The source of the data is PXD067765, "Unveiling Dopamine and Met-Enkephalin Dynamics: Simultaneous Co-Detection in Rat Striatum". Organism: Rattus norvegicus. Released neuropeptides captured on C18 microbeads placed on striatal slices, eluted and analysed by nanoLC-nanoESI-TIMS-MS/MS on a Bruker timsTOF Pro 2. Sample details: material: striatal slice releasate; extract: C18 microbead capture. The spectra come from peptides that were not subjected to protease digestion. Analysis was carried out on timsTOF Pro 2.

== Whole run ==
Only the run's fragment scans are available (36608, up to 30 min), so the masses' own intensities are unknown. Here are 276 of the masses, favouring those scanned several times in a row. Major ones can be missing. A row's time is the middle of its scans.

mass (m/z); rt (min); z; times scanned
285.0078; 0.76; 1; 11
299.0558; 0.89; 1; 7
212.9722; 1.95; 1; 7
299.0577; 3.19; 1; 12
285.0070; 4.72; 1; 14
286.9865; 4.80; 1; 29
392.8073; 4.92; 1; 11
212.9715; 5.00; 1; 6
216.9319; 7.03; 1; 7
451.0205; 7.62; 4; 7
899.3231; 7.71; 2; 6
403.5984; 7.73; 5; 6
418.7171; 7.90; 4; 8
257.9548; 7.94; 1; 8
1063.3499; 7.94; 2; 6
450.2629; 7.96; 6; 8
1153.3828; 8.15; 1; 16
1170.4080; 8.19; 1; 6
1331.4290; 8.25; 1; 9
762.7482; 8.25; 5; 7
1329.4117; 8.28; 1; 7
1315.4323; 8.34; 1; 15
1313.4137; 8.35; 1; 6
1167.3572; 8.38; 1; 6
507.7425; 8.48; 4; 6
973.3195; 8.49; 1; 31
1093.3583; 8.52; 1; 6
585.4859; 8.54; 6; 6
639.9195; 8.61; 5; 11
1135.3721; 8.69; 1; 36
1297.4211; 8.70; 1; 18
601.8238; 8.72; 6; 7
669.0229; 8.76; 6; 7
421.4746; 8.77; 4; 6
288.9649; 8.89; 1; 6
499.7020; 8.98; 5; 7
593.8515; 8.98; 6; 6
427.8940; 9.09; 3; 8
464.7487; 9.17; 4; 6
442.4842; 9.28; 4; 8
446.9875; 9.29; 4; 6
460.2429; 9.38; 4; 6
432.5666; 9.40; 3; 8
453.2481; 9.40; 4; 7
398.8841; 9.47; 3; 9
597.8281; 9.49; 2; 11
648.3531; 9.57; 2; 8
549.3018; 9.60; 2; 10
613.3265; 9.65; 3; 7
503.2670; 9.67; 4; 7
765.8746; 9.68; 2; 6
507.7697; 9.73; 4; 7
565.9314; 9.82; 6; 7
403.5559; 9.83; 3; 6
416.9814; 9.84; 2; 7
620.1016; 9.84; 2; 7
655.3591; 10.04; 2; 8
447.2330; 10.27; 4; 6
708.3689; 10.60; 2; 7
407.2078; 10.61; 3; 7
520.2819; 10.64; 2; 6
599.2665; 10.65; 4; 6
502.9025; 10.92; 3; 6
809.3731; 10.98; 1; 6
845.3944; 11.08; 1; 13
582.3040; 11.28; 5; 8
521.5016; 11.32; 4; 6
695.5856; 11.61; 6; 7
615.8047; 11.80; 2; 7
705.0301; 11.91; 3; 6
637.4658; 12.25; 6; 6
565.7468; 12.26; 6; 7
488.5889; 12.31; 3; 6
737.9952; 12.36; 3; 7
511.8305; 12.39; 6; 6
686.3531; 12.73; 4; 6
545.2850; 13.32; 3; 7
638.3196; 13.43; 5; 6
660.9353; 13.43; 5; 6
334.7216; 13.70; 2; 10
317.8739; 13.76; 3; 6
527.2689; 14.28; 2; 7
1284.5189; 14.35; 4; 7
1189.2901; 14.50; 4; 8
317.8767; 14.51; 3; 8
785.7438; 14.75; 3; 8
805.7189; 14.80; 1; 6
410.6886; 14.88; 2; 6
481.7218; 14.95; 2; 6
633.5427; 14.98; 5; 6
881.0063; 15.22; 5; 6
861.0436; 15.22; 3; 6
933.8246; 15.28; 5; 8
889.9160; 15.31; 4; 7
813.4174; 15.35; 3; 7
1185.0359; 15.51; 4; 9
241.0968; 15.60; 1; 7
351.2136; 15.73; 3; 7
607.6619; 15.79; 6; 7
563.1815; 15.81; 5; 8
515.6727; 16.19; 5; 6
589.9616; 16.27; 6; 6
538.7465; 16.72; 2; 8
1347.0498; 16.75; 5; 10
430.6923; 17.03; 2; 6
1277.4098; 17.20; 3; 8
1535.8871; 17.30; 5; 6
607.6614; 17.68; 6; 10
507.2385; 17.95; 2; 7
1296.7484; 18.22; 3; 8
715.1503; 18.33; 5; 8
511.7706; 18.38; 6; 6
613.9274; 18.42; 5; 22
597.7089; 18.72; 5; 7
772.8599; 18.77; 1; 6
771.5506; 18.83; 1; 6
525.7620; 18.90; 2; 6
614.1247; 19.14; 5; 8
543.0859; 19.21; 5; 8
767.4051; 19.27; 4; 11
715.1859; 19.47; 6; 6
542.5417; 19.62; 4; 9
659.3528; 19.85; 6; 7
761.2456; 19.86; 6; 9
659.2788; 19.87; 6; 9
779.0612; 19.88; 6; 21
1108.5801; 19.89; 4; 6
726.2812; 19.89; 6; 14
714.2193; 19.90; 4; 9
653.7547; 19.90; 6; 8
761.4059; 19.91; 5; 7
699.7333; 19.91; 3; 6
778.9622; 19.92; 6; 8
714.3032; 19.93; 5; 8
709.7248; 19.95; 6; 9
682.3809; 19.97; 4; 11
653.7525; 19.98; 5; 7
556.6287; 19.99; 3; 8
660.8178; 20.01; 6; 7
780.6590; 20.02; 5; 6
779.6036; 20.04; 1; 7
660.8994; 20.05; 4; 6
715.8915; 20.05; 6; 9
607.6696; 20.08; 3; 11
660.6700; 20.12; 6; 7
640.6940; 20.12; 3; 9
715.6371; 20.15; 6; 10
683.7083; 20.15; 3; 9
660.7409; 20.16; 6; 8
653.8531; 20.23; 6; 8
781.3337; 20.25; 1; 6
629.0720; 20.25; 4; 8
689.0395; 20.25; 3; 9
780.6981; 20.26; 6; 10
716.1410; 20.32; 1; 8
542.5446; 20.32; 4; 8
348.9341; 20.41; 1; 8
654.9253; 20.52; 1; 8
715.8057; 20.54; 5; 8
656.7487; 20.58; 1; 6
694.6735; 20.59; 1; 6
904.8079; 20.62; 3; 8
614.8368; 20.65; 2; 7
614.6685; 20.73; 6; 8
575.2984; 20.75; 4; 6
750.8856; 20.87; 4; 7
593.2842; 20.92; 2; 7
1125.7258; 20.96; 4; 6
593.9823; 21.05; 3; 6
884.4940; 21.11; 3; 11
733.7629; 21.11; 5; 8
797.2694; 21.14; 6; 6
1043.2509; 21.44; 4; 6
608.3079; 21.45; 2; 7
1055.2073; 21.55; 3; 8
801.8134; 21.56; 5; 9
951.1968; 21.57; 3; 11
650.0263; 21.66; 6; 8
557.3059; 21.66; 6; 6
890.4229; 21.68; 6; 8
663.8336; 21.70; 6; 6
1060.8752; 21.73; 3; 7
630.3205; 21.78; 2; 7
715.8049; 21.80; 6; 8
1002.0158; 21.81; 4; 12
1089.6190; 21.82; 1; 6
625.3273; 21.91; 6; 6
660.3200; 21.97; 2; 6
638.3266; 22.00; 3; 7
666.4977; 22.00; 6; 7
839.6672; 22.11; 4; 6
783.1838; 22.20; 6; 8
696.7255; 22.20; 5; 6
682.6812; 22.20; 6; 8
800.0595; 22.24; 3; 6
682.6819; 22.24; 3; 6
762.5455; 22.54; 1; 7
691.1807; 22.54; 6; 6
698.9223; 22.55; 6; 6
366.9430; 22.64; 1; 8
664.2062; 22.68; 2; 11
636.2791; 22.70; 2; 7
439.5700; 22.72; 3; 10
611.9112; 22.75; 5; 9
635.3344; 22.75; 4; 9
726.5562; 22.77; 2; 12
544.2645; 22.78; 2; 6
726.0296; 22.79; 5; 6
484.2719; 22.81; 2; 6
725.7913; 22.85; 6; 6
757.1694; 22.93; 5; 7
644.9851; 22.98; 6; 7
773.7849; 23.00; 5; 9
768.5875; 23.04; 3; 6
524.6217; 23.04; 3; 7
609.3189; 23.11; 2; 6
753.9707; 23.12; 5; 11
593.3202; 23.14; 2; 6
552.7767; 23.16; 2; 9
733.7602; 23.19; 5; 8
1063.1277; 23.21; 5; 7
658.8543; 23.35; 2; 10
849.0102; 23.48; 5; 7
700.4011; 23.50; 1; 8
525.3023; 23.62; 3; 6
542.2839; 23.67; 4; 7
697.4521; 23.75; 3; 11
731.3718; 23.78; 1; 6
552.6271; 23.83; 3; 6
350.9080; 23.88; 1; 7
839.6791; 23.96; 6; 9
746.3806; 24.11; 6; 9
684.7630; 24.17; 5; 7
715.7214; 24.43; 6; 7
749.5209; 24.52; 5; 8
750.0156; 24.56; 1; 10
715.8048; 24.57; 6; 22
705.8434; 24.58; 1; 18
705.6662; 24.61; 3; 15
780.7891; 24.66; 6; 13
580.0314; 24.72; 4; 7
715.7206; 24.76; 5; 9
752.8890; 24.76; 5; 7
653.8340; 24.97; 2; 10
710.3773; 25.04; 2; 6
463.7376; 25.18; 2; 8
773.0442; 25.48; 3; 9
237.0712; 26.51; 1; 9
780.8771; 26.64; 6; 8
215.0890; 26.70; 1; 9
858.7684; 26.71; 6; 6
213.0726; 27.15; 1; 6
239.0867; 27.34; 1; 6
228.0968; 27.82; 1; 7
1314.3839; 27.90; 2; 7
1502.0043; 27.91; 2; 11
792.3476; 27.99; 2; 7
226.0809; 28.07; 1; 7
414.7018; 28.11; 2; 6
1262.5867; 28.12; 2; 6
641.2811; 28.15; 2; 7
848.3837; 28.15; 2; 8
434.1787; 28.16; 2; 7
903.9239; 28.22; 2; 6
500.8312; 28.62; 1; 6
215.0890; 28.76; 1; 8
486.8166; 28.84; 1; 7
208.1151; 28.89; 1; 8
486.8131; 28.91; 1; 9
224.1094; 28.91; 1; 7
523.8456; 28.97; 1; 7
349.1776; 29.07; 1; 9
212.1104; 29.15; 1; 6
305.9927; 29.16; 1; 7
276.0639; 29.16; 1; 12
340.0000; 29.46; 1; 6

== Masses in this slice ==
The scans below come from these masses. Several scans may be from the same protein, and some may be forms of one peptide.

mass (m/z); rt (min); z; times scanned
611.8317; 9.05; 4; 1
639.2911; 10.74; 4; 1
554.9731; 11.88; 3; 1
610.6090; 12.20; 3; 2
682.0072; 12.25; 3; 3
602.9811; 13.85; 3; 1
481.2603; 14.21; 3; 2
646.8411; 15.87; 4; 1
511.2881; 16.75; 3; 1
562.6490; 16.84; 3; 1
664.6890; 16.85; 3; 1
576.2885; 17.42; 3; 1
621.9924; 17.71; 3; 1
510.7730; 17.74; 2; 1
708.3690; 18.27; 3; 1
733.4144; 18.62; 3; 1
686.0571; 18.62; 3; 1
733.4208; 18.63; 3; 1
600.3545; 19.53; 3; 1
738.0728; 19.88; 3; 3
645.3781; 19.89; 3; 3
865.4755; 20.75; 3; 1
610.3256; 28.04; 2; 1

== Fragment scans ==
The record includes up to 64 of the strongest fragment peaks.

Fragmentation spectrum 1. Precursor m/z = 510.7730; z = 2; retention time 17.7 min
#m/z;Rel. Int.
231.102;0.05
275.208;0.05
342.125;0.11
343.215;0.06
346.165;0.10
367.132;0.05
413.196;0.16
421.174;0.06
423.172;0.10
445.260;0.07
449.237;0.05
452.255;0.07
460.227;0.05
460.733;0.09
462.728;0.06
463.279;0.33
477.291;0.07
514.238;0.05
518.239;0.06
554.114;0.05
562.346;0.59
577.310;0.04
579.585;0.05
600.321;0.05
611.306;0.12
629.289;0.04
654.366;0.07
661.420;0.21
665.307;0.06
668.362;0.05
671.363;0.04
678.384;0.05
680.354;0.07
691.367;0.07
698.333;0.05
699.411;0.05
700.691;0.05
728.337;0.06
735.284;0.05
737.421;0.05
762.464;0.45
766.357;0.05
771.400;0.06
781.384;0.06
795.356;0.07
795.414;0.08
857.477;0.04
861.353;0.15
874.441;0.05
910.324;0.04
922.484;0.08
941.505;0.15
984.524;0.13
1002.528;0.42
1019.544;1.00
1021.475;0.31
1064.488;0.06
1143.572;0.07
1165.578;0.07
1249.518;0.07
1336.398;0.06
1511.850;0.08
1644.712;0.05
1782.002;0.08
Best match: EETVVSTKK
Est. probability: 98%
Source protein: Alpha-internexin (Ina, P23565)
Peak assignments: y5+ (562.346) | y7+ (762.464) | y4+ (463.279) | y6+ (661.420) | b3-H2O+ (342.125) | y4-H2O+ (445.260) | b7-H2O+ (728.337) | a2+ (231.102) | y2+ (275.208) | b8+ (874.441)

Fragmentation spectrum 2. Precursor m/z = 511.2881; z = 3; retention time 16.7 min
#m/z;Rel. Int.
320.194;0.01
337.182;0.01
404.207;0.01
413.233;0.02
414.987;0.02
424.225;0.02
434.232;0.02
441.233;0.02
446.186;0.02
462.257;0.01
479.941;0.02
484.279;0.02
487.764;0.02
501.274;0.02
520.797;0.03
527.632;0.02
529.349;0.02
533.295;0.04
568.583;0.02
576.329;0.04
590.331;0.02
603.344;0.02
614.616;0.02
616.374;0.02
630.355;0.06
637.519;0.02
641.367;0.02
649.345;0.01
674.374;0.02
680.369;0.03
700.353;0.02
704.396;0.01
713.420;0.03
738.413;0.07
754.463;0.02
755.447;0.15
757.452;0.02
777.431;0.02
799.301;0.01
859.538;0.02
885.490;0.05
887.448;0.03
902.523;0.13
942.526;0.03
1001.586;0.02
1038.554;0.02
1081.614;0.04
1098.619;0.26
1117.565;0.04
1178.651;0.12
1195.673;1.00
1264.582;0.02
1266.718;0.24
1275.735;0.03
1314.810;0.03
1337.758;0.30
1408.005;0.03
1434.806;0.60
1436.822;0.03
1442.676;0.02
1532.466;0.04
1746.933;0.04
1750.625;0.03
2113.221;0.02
Best match: PPAAPPVFPEVRVR
Est. probability: 99%
Source protein: G protein-regulated inducer of neurite outgrowth 1 (Gprin1, A0A8I6AJM0)
Peak assignments: y10+ (1195.673) | y13+ (1434.806) | y12+ (1337.758) | y9+ (1098.619) | y11+ (1266.718) | y6+ (755.447) | y7+ (902.523) | y10-NH3+ (1178.651) | y6-NH3+ (738.413) | b7+ (630.355) | y7-NH3+ (885.490) | y9-NH3+ (1081.614) | internal PAAPPV (533.295) | y8+ (1001.586) | y4+ (529.349) | b8+ (777.431) | y5-NH3+ (641.367) | internal EVRV (484.279) | b5+ (434.232) | b4+ (337.182)

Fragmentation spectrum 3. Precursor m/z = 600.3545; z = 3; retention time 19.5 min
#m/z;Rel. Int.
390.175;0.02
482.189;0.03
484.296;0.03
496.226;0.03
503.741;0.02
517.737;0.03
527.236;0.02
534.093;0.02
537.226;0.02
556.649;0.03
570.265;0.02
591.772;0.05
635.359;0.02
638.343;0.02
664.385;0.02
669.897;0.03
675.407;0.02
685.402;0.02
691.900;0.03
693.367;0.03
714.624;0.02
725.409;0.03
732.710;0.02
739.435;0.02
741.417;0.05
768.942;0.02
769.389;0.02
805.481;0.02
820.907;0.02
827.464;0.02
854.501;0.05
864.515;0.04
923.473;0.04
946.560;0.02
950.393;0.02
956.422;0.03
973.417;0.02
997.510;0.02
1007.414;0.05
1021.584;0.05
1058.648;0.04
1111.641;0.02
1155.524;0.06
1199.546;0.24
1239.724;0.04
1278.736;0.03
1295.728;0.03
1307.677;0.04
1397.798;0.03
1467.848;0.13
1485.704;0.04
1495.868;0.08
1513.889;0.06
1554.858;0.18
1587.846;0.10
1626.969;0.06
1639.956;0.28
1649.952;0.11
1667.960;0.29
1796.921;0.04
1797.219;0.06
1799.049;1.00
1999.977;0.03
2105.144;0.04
Best match: ATLARLDLEKKVESLL
Est. probability: 99%
Source protein: Alpha-internexin (Ina, P23565)
Peak assignments: parent+ (1799.049) | b15+ (1667.960) | a15+ (1639.956) | b14+ (1554.858) | b13+ (1467.848) | b15-H2O+ (1649.952) | y13-H2O+ (1495.868) | y13+ (1513.889) | y14+ (1626.969) | b8+ (854.501) | b7+ (741.417) | y15++ (864.515) | y9+ (1058.648) | b11+ (1239.724) | b13-H2O++ (725.409) | b12++ (669.897) | b10+ (1111.641) | b14-H2O++ (768.942) | y14-NH3++ (805.481) | y11-NH3++ (635.359)

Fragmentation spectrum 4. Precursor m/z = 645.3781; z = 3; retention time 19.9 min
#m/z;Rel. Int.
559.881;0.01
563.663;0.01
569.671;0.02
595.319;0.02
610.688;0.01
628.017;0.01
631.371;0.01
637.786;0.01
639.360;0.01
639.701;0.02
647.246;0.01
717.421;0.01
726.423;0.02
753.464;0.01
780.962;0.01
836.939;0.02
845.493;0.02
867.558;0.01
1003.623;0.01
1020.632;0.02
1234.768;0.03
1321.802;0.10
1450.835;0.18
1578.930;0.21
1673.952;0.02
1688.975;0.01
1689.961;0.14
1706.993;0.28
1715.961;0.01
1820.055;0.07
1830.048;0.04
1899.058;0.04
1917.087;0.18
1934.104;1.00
Best match: NIQKESTLHLVLRLRGG
Est. probability: 90%
Source protein: Ubiquitin-ribosomal protein eL40 fusion protein (Uba52, P62986) (or a close relative)
Peak assignments: parent+ (1934.104) | y15+ (1706.993) | y14+ (1578.930) | y13+ (1450.835) | y15-NH3+ (1689.961) | y12+ (1321.802) | y16+ (1820.055) | y11+ (1234.768) | parent-NH3+++ (639.701) | y15-NH3++ (845.493) | y15+++ (569.671) | y9+ (1020.632) | b5-H2O+ (595.319) | y13-NH3++ (717.421) | y7-NH3+ (753.464) | y15-H2O+ (1688.975) | parent-H2O+++ (639.360) | y14-H2O++ (780.962) | y9-NH3+ (1003.623)

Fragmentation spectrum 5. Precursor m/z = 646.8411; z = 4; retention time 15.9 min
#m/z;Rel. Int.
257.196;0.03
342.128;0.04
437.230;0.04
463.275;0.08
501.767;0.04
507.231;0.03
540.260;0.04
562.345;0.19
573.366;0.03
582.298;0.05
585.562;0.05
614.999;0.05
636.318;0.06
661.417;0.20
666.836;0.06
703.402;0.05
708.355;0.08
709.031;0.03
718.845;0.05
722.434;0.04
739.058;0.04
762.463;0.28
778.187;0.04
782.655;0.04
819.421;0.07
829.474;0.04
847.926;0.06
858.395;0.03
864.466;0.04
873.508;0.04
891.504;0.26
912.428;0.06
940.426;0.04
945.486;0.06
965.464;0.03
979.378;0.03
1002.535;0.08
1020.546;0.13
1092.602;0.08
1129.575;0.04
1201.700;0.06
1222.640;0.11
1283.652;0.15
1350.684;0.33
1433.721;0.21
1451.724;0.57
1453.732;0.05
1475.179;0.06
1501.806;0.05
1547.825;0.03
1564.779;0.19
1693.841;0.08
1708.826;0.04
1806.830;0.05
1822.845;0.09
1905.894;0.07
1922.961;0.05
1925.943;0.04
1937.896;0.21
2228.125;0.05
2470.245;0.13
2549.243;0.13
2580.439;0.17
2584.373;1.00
Compared with scan 1, this peptide measures about 1563.80 Da heavier. Shared peaks include that scan's y4+, y5+, y6+ and y7+.
Best match: KKTSKVGESFEETLEETVVSTKK
Est. probability: 99%
Source protein: Alpha-internexin (Ina, P23565)
Peak assignments: parent+ (2584.373) | b13+ (1451.724) | b12+ (1350.684) | y7+ (762.463) | y8+ (891.504) | b13-H2O+ (1433.721) | y6+ (661.417) | y5+ (562.345) | y9+ (1020.546) | b15+ (1693.841) | y4+ (463.275) | y9-H2O+ (1002.535) | b10+ (1092.602) | b17-H2O+ (1905.894) | y22+++ (819.421) | b12-H2O++ (666.836) | y15-H2O+ (1708.826) | y9-H2O++ (501.767) | b2+ (257.196) | b5+ (573.366)

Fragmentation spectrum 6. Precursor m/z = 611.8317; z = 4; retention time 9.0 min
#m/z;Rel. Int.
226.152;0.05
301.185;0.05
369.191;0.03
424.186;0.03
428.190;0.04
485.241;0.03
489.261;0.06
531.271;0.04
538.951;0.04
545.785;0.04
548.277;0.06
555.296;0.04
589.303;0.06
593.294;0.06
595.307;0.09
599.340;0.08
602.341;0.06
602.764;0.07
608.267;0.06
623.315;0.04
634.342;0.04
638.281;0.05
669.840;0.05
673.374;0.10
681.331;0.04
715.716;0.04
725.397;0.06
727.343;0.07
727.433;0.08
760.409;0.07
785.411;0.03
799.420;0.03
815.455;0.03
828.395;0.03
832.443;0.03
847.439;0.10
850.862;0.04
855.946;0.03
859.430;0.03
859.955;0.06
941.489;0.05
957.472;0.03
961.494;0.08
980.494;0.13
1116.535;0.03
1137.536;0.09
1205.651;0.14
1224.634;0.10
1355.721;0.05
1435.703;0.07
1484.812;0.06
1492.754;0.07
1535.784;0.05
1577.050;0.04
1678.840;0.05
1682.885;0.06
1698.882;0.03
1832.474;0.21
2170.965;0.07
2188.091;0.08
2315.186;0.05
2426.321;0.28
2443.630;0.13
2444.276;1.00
Best match: KKADGVKPQTNSTKNSSAITSPKG
Est. probability: 99%
Source protein: Calcium/calmodulin-dependent protein kinase type II subunit beta (Camk2b, P08413)
Peak assignments: parent+ (2444.276) | y7+ (673.374) | y9+ (847.439) | y22+ (2188.091) | b7+ (727.433) | y10+ (961.494) | b6+ (599.340) | y15+ (1492.754) | y8+ (760.409) | y5+ (489.261) | y6+ (602.341) | b13-NH3++ (669.840) | y3+ (301.185) | b13+ (1355.721) | y17++ (859.430) | b15++ (799.420)

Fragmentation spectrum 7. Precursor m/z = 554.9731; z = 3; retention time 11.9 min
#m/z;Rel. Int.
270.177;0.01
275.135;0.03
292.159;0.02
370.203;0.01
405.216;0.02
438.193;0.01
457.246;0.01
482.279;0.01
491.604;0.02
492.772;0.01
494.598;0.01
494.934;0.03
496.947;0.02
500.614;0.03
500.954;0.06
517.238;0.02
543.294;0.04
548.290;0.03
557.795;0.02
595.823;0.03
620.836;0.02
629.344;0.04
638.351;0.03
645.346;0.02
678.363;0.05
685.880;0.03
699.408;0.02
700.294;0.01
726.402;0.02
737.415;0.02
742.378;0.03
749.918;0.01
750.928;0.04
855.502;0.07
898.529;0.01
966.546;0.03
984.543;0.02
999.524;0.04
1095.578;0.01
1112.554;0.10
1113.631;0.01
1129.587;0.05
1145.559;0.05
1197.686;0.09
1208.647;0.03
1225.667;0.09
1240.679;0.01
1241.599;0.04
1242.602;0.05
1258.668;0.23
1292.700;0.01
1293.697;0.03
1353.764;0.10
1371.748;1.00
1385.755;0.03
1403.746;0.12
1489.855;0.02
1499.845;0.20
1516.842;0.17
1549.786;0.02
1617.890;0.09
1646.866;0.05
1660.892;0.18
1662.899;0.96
Best match: YKIIRTNEKEQLQ
Est. probability: 99%
Source protein: Alpha-internexin (Ina, P23565)
Peak assignments: y11+ (1371.748) | parent+ (1662.899) | y10+ (1258.668) | y12+ (1499.845) | b12+ (1516.842) | b11+ (1403.746) | y11-H2O+ (1353.764) | y9+ (1145.559) | b10-H2O++ (629.344) | b2-NH3+ (275.135) | b10++ (638.351) | y12+++ (500.614) | b11-H2O+ (1385.755) | b2+ (292.159) | y5+ (645.346) | y10-H2O++ (620.836) | y3-H2O+ (370.203) | y10-H2O+ (1240.679) | b12-H2O++ (749.918)

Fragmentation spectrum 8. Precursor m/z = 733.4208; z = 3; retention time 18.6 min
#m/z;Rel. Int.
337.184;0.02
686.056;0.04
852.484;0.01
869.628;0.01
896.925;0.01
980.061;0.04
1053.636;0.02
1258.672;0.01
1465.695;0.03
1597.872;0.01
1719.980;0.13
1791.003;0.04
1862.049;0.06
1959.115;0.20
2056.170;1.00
Best match: AAPPAAPPVFPEVRVRPGSVLA
Est. probability: 90%
Source protein: G protein-regulated inducer of neurite outgrowth 1 (Gprin1, A0A8I6AJM0)
Peak assignments: y20+ (2056.170) | y19+ (1959.115) | y16+ (1719.980) | y18+ (1862.049) | y17+ (1791.003) | y19++ (980.061) | y20+++ (686.056) | y10+ (1053.636) | b4+ (337.184)

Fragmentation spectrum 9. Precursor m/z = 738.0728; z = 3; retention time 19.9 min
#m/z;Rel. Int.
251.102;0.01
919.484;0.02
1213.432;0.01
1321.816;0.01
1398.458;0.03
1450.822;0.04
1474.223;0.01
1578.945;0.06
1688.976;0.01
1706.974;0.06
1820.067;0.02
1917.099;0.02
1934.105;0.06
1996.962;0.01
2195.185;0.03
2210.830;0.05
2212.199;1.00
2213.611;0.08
Relative to scan 4, this peptide measures about 278.08 Da heavier. Shared peaks include scan 4's y12+, y13+, y14+, y15+ and y16+.
Best match: DYNIQKESTLHLVLRLRGG
Est. probability: 90%
Source protein: Ubiquitin-ribosomal protein eL40 fusion protein (Uba52, P62986) (or a close relative)
Peak assignments: parent+ (2212.199) | y15+ (1706.974) | y14+ (1578.945) | y17+ (1934.105) | y13+ (1450.822) | y17-NH3+ (1917.099) | y16+ (1820.067) | y15-H2O+ (1688.976) | a2+ (251.102) | y12+ (1321.816)

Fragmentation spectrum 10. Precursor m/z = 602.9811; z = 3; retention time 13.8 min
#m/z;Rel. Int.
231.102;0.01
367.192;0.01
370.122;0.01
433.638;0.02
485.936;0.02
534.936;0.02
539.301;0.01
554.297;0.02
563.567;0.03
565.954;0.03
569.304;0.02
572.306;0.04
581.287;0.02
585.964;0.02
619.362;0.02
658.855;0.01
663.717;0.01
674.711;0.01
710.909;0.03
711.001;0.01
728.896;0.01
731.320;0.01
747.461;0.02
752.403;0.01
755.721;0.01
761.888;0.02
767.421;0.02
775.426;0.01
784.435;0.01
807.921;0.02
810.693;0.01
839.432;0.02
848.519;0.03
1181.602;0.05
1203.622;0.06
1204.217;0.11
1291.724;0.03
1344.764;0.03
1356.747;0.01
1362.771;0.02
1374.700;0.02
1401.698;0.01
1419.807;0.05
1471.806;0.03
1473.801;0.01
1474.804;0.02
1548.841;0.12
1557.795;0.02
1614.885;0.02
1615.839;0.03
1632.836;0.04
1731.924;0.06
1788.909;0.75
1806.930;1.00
Best match: EEEGASKEVTKKTSKVG
Est. probability: 99%
Source protein: Alpha-internexin (Ina, P23565)
Peak assignments: parent+ (1806.930) | y15+ (1548.841) | b16+ (1731.924) | y14+ (1419.807) | b15+ (1632.836) | y12+ (1291.724) | b15-NH3+ (1615.839) | y13-H2O+ (1344.764) | y8+ (848.519) | b15-H2O+ (1614.885) | y16++ (839.432) | b15-H2O++ (807.921) | y7+ (747.461) | y6+ (619.362) | y13+ (1362.771) | b3-H2O+ (370.122) | b12++ (658.855) | b7+ (731.320) | a2+ (231.102)

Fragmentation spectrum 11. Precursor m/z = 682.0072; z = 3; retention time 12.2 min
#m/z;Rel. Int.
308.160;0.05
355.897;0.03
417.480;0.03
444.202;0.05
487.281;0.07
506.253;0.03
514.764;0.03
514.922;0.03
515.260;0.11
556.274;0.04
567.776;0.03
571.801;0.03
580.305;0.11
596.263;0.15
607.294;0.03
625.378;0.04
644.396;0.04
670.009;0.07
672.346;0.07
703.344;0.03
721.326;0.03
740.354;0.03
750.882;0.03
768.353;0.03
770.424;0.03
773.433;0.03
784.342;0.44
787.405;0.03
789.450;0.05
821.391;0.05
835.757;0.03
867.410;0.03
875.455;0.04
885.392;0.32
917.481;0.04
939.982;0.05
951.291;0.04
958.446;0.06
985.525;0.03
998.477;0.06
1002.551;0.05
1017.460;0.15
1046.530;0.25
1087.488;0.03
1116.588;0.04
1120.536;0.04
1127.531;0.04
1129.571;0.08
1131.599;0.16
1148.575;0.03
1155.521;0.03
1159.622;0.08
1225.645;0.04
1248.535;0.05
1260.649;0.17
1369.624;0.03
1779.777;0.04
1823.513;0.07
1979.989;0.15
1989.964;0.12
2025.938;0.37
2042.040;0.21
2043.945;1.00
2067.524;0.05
Best match: KTEKSTIEEITTSSSQKM[Oxidation]
Est. probability: 99%
Source protein: Alpha-internexin (Ina, P23565)
Peak assignments: y7+ (784.342) | y8+ (885.392) | b9+ (1046.530) | b11+ (1260.649) | a10+ (1131.599) | y5+ (596.263) | b10++ (580.305) | b9-NH3++ (515.260) | b10+ (1159.622) | b12-H2O++ (672.346) | b4+ (487.281) | y9+ (998.477) | y17++ (958.446) | y8-CH4SO+ (821.391) | b17++ (939.982) | b8+ (917.481) | y10+ (1127.531) | y12+ (1369.624) | b9-H2O++ (514.764) | b7-H2O+ (770.424) | b10-NH3++ (571.801)

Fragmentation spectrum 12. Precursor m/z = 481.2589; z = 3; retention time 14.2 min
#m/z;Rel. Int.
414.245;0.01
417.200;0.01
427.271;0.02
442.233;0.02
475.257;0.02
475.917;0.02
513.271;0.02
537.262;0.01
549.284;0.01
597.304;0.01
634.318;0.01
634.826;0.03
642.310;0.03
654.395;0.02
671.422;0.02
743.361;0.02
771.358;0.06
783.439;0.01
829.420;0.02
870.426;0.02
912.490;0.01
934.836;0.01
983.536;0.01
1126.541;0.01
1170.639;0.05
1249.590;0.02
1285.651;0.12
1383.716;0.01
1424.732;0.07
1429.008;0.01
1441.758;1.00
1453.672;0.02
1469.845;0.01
Best match: RDGLAEEVQRLR
Est. probability: 99%
Source protein: Alpha-internexin (Ina, P23565)
Peak assignments: parent+ (1441.758) | y11+ (1285.651) | b7+ (771.358) | y10+ (1170.639) | b6+ (642.310) | y11-NH3++ (634.826) | b5+ (513.271) | y5-NH3+ (654.395) | parent-H2O+++ (475.257) | y5+ (671.422) | y3-NH3+ (427.271) | a7+ (743.361) | b8+ (870.426) | b4+ (442.233) | y6-NH3+ (783.439) | a4+ (414.245) | y7-NH3+ (912.490)

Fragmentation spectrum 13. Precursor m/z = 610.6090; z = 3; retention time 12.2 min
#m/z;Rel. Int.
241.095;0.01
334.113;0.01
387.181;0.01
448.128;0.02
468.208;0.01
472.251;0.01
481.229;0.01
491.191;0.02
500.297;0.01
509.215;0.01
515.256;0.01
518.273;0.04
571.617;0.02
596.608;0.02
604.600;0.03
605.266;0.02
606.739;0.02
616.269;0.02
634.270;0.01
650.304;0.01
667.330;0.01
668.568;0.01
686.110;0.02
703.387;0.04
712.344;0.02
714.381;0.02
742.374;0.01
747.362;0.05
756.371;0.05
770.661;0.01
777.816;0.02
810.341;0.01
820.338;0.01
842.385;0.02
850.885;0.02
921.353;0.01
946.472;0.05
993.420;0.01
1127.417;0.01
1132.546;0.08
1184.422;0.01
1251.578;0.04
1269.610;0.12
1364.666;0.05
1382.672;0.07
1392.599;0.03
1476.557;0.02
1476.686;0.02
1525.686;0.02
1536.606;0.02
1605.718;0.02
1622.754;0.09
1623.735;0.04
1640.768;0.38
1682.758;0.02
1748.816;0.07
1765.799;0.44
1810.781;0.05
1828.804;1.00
Best match: [Acetyl]-M[Oxidation]EELHGENEGKLEKE
Est. probability: 99%
Source protein: Transcription elongation factor A like 3 (Tceal6, M0RBL8)
Peak assignments: y14+ (1640.768) | y11+ (1269.610) | y14-H2O+ (1622.754) | y10+ (1132.546) | y12+ (1382.672) | y13-H2O++ (747.362) | y12-H2O+ (1364.666) | y13++ (756.371) | y8+ (946.472) | y6+ (703.387) | y4+ (518.273) | y11-H2O+ (1251.578) | y14-NH3+ (1623.735) | parent-H2O+++ (604.600) | b13++ (777.816) | b3+ (448.128) | b8-NH3++ (491.191) | b13-H2O+ (1536.606) | b14+ (1682.758) | b5-CH4SO+ (634.270) | b9+ (1127.417) | y3-H2O+ (387.181) | b7-CH4SO+ (820.338) | b10+ (1184.422)

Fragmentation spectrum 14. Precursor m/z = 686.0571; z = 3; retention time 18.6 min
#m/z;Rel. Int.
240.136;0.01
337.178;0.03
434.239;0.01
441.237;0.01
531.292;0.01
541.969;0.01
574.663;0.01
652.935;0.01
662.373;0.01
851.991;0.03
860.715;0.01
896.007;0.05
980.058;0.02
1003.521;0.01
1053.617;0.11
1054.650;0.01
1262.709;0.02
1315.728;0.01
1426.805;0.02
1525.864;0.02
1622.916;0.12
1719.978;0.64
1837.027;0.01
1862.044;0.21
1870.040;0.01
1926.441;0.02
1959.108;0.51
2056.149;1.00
Against scan 8, this peptide measures about 142.09 Da lighter. Shared peaks include that scan's y10+, y16+, y18+, y19+ and y19++.
Best match: PPAAPPVFPEVRVRPGSVLA
Est. probability: 90%
Source protein: G protein-regulated inducer of neurite outgrowth 1 (Gprin1, A0A8I6AJM0)
Peak assignments: parent+ (2056.149) | y16+ (1719.978) | y19+ (1959.108) | y18+ (1862.044) | y15+ (1622.916) | y10+ (1053.617) | y17++ (896.007) | y16-NH3++ (851.991) | b4+ (337.178) | y13+ (1426.805) | y14+ (1525.864) | y19++ (980.058) | y12-NH3+ (1262.709) | b6+ (531.292) | b18-NH3+ (1837.027) | internal PAA (240.136) | b5+ (434.239) | b10+ (1003.521)

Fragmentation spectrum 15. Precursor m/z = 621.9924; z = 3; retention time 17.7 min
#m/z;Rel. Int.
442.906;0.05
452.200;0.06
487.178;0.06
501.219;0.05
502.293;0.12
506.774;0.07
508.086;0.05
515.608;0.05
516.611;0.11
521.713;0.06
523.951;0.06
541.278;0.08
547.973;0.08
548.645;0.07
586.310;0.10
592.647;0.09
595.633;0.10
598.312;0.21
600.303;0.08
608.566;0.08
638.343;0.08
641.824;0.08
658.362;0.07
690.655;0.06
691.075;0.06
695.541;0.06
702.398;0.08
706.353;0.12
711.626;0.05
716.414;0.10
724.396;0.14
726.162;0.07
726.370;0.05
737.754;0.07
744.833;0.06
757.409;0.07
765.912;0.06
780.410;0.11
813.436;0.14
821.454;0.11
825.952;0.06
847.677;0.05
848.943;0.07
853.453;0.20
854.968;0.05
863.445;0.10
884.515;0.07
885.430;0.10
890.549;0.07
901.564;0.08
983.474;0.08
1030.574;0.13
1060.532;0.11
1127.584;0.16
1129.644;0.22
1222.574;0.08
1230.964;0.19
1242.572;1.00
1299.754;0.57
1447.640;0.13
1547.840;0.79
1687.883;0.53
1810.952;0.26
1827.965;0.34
Best match: ASGTTM[Oxidation]GLVEQAKSLLNK
Est. probability: 90%
Source protein: Calcium/calmodulin-dependent protein kinase type II subunit beta (Camk2b, P08413)
Peak assignments: y14+ (1547.840) | y12+ (1299.754) | y16-H2O+ (1687.883) | y10+ (1129.644) | y17+++ (598.312) | y16++ (853.453) | y9+ (1030.574) | y16-CH4SO++ (821.454) | y8-NH3+ (884.515) | y14-NH3++ (765.912) | b6-CH4SO+ (501.219)

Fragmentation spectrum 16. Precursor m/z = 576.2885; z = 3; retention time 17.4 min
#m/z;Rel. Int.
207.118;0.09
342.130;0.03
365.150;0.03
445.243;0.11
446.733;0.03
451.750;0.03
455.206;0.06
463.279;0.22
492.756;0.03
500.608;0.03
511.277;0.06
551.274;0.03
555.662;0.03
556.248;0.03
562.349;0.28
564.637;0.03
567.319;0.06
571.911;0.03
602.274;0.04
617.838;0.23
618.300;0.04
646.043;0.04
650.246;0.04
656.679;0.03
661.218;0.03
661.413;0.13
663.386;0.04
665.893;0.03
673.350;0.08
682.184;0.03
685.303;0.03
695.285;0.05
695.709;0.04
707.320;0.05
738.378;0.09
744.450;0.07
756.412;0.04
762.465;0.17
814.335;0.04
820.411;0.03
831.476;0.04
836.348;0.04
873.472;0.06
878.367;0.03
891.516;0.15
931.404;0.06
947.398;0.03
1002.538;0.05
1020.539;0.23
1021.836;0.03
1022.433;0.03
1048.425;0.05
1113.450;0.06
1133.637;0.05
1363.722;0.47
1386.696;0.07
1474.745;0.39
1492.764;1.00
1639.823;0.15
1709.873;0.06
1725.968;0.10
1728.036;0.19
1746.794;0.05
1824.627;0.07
Compared with scan 1, this peptide measures about 706.31 Da heavier. Recurring here: scan 1's y4+, y5+, y6+ and y7+.
Best match: SFEETLEETVVSTKK
Est. probability: 99%
Source protein: Alpha-internexin (Ina, P23565)
Peak assignments: y13+ (1492.764) | y12+ (1363.722) | y13-H2O+ (1474.745) | y5+ (562.349) | y11++ (617.838) | y9+ (1020.539) | y4+ (463.279) | y7+ (762.465) | y14+ (1639.823) | y8+ (891.516) | y6+ (661.413) | a2+ (207.118) | y13-NH3++ (738.378) | y12-H2O++ (673.350) | y7-H2O+ (744.450) | y10++ (567.319) | y8-H2O+ (873.472) | y9-H2O+ (1002.538) | b9-H2O+ (1048.425) | y10+ (1133.637) | b6+ (707.320) | b7+ (836.348) | b8-H2O+ (947.398) | y14++ (820.411)

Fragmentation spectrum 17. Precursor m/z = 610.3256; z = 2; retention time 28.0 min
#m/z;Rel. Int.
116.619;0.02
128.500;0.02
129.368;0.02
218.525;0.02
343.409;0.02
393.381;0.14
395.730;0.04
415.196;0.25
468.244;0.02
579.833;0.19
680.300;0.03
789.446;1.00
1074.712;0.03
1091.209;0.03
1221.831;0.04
Best match: MLSVLASSCVLP
Est. probability: 60%
Source protein: WD repeat domain 27 (Wdr27, A0ABK0LJK8), if the peptide is right
Peak assignments: b8+ (789.446)

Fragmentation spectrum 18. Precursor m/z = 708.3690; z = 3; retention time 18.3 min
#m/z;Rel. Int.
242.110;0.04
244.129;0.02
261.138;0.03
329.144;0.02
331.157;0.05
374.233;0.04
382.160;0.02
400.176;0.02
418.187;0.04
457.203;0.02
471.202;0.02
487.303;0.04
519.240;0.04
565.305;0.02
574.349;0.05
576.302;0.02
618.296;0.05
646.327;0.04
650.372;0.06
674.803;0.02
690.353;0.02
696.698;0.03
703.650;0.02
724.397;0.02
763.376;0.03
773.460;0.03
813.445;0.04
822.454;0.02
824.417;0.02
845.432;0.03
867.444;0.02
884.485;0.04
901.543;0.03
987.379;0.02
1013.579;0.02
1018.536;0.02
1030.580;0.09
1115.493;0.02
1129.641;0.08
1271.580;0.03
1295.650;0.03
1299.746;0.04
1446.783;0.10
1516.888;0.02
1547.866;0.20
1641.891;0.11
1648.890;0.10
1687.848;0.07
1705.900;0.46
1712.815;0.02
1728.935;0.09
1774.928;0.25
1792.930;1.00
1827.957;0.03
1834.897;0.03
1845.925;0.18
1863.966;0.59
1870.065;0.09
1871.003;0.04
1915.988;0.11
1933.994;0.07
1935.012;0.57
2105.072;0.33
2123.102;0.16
Relative to scan 15, the neutral mass is about 259.13 Da heavier. Shared peaks include that scan's y9+, y10+, y12+ and y14+.
Best match: STAASGTTM[Oxidation]GLVEQAKSLLNK
Est. probability: 99%
Source protein: Calcium/calmodulin-dependent protein kinase type II subunit beta (Camk2b, P08413)
Peak assignments: y17+ (1792.930) | y18+ (1863.966) | y19+ (1935.012) | y16+ (1705.900) | y17-H2O+ (1774.928) | y14+ (1547.866) | b19-NH3+ (1845.925) | parent+ (2123.102) | y16-CH4SO+ (1641.891) | y15+ (1648.890) | y13+ (1446.783) | y17-CH4SO+ (1728.935) | y9+ (1030.580) | y10+ (1129.641) | y16-H2O+ (1687.848) | y12++ (650.372) | b4+ (331.157) | y5+ (574.349) | y12+ (1299.746) | b3-H2O+ (242.110) | y19-CH4SO+ (1871.003) | b5+ (418.187) | y3+ (374.233) | y8+ (901.543) | y7+ (773.460) | b6-H2O+ (457.203) | b5-H2O+ (400.176) | y2-NH3+ (244.129) | y20++ (1018.536) | internal EQA (329.144) | y9-NH3+ (1013.579)

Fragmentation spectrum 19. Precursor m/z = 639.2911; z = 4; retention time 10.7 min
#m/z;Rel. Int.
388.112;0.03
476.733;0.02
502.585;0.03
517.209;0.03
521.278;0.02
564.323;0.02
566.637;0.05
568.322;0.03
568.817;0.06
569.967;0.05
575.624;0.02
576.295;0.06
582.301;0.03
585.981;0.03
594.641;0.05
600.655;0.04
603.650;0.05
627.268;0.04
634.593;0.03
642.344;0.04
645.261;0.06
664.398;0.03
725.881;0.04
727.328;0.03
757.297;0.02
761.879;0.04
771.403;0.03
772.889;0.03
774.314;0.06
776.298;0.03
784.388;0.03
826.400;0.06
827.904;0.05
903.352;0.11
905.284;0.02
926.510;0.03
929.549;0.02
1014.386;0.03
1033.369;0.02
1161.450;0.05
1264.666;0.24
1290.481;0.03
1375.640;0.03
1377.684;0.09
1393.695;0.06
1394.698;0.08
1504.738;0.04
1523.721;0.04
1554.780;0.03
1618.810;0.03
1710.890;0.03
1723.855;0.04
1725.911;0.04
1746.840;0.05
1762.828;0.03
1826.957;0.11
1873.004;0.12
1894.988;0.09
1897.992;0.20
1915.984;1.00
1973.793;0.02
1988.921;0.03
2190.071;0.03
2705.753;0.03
Best match: KEEEEEEEEEEGASKEVTKKTS
Est. probability: 90%
Source protein: Alpha-internexin (Ina, P23565)
Peak assignments: y12+ (1264.666) | b7+ (903.352) | y13+ 13C (1394.698) | b6+ (774.314) | y13+ (1393.695) | y15++ (826.400) | b5+ (645.261) | b9+ (1161.450) | b5-H2O+ (627.268) | y14-H2O+ (1504.738) | y14++ (761.879) | b8-H2O+ (1014.386) | y11++ (568.322) | y16-H2O+ (1762.828) | b10+ (1290.481) | b17-NH3+ (1973.793) | b6-NH3+ (757.297) | y5+ (564.323)

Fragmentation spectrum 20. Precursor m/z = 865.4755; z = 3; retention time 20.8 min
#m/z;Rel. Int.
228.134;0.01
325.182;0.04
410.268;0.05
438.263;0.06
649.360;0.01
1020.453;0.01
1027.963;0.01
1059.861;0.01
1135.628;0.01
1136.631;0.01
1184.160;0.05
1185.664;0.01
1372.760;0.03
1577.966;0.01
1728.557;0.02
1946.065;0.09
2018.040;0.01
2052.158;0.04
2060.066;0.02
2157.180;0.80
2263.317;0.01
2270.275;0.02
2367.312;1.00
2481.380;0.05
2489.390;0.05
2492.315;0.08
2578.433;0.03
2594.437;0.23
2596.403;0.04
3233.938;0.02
Best match: LNPLPNPSYLLPPRILSSTTSKVS
Est. probability: 90%
Source protein: Alpha-internexin (Ina, P23565)
Peak assignments: y22+ (2367.312) | y20+ (2157.180) | parent+ (2594.437) | y18+ (1946.065) | b4+ (438.263) | y23+ (2481.380) | a4+ (410.268) | y22++ (1184.160) | b23+ (2489.390) | b3+ (325.182) | y13+ (1372.760) | y19+ (2060.066) | y21+ (2270.275) | y21++ (1135.628) | b2+ (228.134) | b6+ (649.360)

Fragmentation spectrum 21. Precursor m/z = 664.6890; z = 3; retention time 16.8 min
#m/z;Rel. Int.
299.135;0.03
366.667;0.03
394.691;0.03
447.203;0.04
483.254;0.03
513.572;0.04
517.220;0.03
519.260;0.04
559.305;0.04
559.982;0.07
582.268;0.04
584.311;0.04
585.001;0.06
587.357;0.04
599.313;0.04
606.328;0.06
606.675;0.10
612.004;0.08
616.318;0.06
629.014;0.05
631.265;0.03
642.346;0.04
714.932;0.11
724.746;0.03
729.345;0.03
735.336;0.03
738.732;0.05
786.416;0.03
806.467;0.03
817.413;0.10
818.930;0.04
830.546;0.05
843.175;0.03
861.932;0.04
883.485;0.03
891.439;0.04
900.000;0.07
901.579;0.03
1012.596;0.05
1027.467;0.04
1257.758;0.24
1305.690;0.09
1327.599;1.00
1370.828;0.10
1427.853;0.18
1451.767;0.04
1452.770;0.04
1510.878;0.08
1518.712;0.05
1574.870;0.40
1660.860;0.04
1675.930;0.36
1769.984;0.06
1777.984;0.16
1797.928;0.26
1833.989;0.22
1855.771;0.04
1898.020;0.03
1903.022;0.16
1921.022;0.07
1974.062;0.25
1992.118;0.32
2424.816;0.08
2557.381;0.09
Compared with scan 15, the neutral mass is about 128.09 Da heavier. Moved by the same mass: scan 15's y10+ to 1257.758 (y11+ here), y12+ to 1427.853 (y13+ here), y14+ to 1675.930 (y15+ here).
Best match: ASGTTM[Oxidation]GLVEQAKSLLNKK
Est. probability: 99%
Source protein: Calcium/calmodulin-dependent protein kinase type II subunit beta (Camk2b, P08413)
Peak assignments: y14+ (1574.870) | y15+ (1675.930) | y11+ (1257.758) | y17+ (1833.989) | y13+ (1427.853) | y18-H2O+ (1903.022) | y12+ (1370.828) | y17+++ (612.004) | y14-CH4SO+ (1510.878) | y18+ (1921.022) | y17-CH4SO+ (1769.984) | y9-NH3+ (1012.596) | y7+ (830.546) | b8+ (735.336) | y8+ (901.579) | b4-H2O+ (299.135)

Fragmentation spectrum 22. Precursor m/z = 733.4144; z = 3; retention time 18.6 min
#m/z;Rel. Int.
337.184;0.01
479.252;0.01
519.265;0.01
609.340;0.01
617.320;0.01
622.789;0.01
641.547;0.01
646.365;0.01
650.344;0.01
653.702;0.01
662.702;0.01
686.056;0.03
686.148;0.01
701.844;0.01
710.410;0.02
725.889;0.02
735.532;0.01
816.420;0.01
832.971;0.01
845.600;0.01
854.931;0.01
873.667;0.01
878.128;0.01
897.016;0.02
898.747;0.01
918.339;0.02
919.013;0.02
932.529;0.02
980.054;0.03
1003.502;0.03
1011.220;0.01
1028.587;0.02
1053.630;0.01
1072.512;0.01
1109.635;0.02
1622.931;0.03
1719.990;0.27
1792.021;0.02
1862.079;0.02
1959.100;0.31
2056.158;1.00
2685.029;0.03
The same precursor as scan 8 and at about the same time. The peaks in common include scan 8's b4+, y10+, y16+, y18+, y19+, y19++, y20+ and y20+++.
Best match: AAPPAAPPVFPEVRVRPGSVLA
Est. probability: 90%
Source protein: G protein-regulated inducer of neurite outgrowth 1 (Gprin1, A0A8I6AJM0)
Peak assignments: y20+ (2056.158) | y19+ (1959.100) | y16+ (1719.990) | y20+++ (686.056) | y19++ (980.054) | y15+ (1622.931) | b18-H2O+ (1792.021) | y20++ (1028.587) | y18+ (1862.079) | b4+ (337.184) | y10+ (1053.630) | b6+ (479.252) | y19+++ (653.702)

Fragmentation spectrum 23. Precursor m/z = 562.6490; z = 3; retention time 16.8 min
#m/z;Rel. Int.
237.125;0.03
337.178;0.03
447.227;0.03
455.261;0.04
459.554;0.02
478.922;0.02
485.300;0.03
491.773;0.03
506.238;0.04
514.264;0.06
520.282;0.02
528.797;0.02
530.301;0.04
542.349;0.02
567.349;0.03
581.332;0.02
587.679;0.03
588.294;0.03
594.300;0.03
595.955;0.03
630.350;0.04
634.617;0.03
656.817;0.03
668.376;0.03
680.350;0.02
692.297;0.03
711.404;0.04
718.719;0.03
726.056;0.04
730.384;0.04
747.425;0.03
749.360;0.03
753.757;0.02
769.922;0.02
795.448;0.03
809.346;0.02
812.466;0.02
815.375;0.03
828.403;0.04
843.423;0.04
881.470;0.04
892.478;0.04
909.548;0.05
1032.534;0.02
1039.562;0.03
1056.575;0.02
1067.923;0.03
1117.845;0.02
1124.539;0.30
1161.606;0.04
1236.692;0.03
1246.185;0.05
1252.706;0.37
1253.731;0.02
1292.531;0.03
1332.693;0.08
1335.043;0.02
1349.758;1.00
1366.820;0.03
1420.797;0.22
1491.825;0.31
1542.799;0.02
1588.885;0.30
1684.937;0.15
Compared with scan 2, this peptide measures about 154.08 Da heavier. The peaks in common include scan 2's b4+ and b7+. Shifted by that mass: scan 2's y9+ to 1252.706 (y11+ here), y10+ to 1349.758 (y12+ here), y11+ to 1420.797 (y13+ here), y12+ to 1491.825 (y14+ here), y13+ to 1588.885 (y15+ here).
Best match: PPAAPPVFPEVRVRPG
Est. probability: 99%
Source protein: G protein-regulated inducer of neurite outgrowth 1 (Gprin1, A0A8I6AJM0)
Peak assignments: y12+ (1349.758) | y11+ (1252.706) | y14+ (1491.825) | y15+ (1588.885) | y13+ (1420.797) | y15+++ (530.301) | y8++ (455.261) | y8-NH3+ (892.478) | b7+ (630.350) | y9-NH3+ (1039.562) | b4+ (337.178) | y7-NH3+ (795.448) | y9-NH3++ (520.282) | y7+ (812.466) | y9+ (1056.575) | y9++ (528.797) | internal PEVRV (581.332)

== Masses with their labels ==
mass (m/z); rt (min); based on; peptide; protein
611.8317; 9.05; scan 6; KKADGVKPQTNSTKNSSAITSPKG; Camk2b
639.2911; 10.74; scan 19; KEEEEEEEEEEGASKEVTKKTS; Ina
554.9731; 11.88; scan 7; YKIIRTNEKEQLQ; Ina
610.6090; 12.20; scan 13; [Acetyl]-M[Oxidation]EELHGENEGKLEKE; Tceal6
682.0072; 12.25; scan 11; KTEKSTIEEITTSSSQKM[Oxidation]; Ina
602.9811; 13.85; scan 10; EEEGASKEVTKKTSKVG; Ina
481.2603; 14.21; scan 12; RDGLAEEVQRLR; Ina
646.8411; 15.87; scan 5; KKTSKVGESFEETLEETVVSTKK; Ina
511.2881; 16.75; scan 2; PPAAPPVFPEVRVR; Gprin1
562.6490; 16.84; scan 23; PPAAPPVFPEVRVRPG; Gprin1
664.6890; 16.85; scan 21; ASGTTM[Oxidation]GLVEQAKSLLNKK; Camk2b
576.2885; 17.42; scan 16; SFEETLEETVVSTKK; Ina
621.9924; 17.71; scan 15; ASGTTM[Oxidation]GLVEQAKSLLNK; Camk2b
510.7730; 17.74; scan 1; EETVVSTKK; Ina
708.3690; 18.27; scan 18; STAASGTTM[Oxidation]GLVEQAKSLLNK; Camk2b
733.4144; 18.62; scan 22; AAPPAAPPVFPEVRVRPGSVLA; Gprin1
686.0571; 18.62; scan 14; PPAAPPVFPEVRVRPGSVLA; Gprin1
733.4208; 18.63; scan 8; AAPPAAPPVFPEVRVRPGSVLA; Gprin1
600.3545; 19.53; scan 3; ATLARLDLEKKVESLL; Ina
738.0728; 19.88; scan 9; DYNIQKESTLHLVLRLRGG; Uba52 (or a close relative)
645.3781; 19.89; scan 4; NIQKESTLHLVLRLRGG; Uba52 (or a close relative)
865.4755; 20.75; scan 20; LNPLPNPSYLLPPRILSSTTSKVS; Ina
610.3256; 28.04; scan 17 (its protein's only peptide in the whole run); MLSVLASSCVLP (uncertain); Wdr27, if the peptide is right (rests on one peptide)

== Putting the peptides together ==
- Scans 1, 3, 5, 7, 10, 11, 12, 16, 19 and 20: 10 peptides of Alpha-internexin (Ina, P23565). These scans cover residues 87-99, 168-179, 206-221, 417-440 and 448-505 of its 505 residues.
- Scans 2, 8, 14, 22 and 23: 4 peptides of G protein-regulated inducer of neurite outgrowth 1 (Gprin1, A0A8I6AJM0). These scans cover residues 783-804 of its 914 residues.
- Scans 4 and 9: 2 peptides of Ubiquitin-ribosomal protein eL40 fusion protein (Uba52, P62986). These scans cover residues 58-76 of its 128 residues. Each could also come from a close relative.
- Scans 6, 15, 18 and 21: 4 peptides of Calcium/calmodulin-dependent protein kinase type II subunit beta (Camk2b, P08413). These scans cover residues 327-370 of its 542 residues.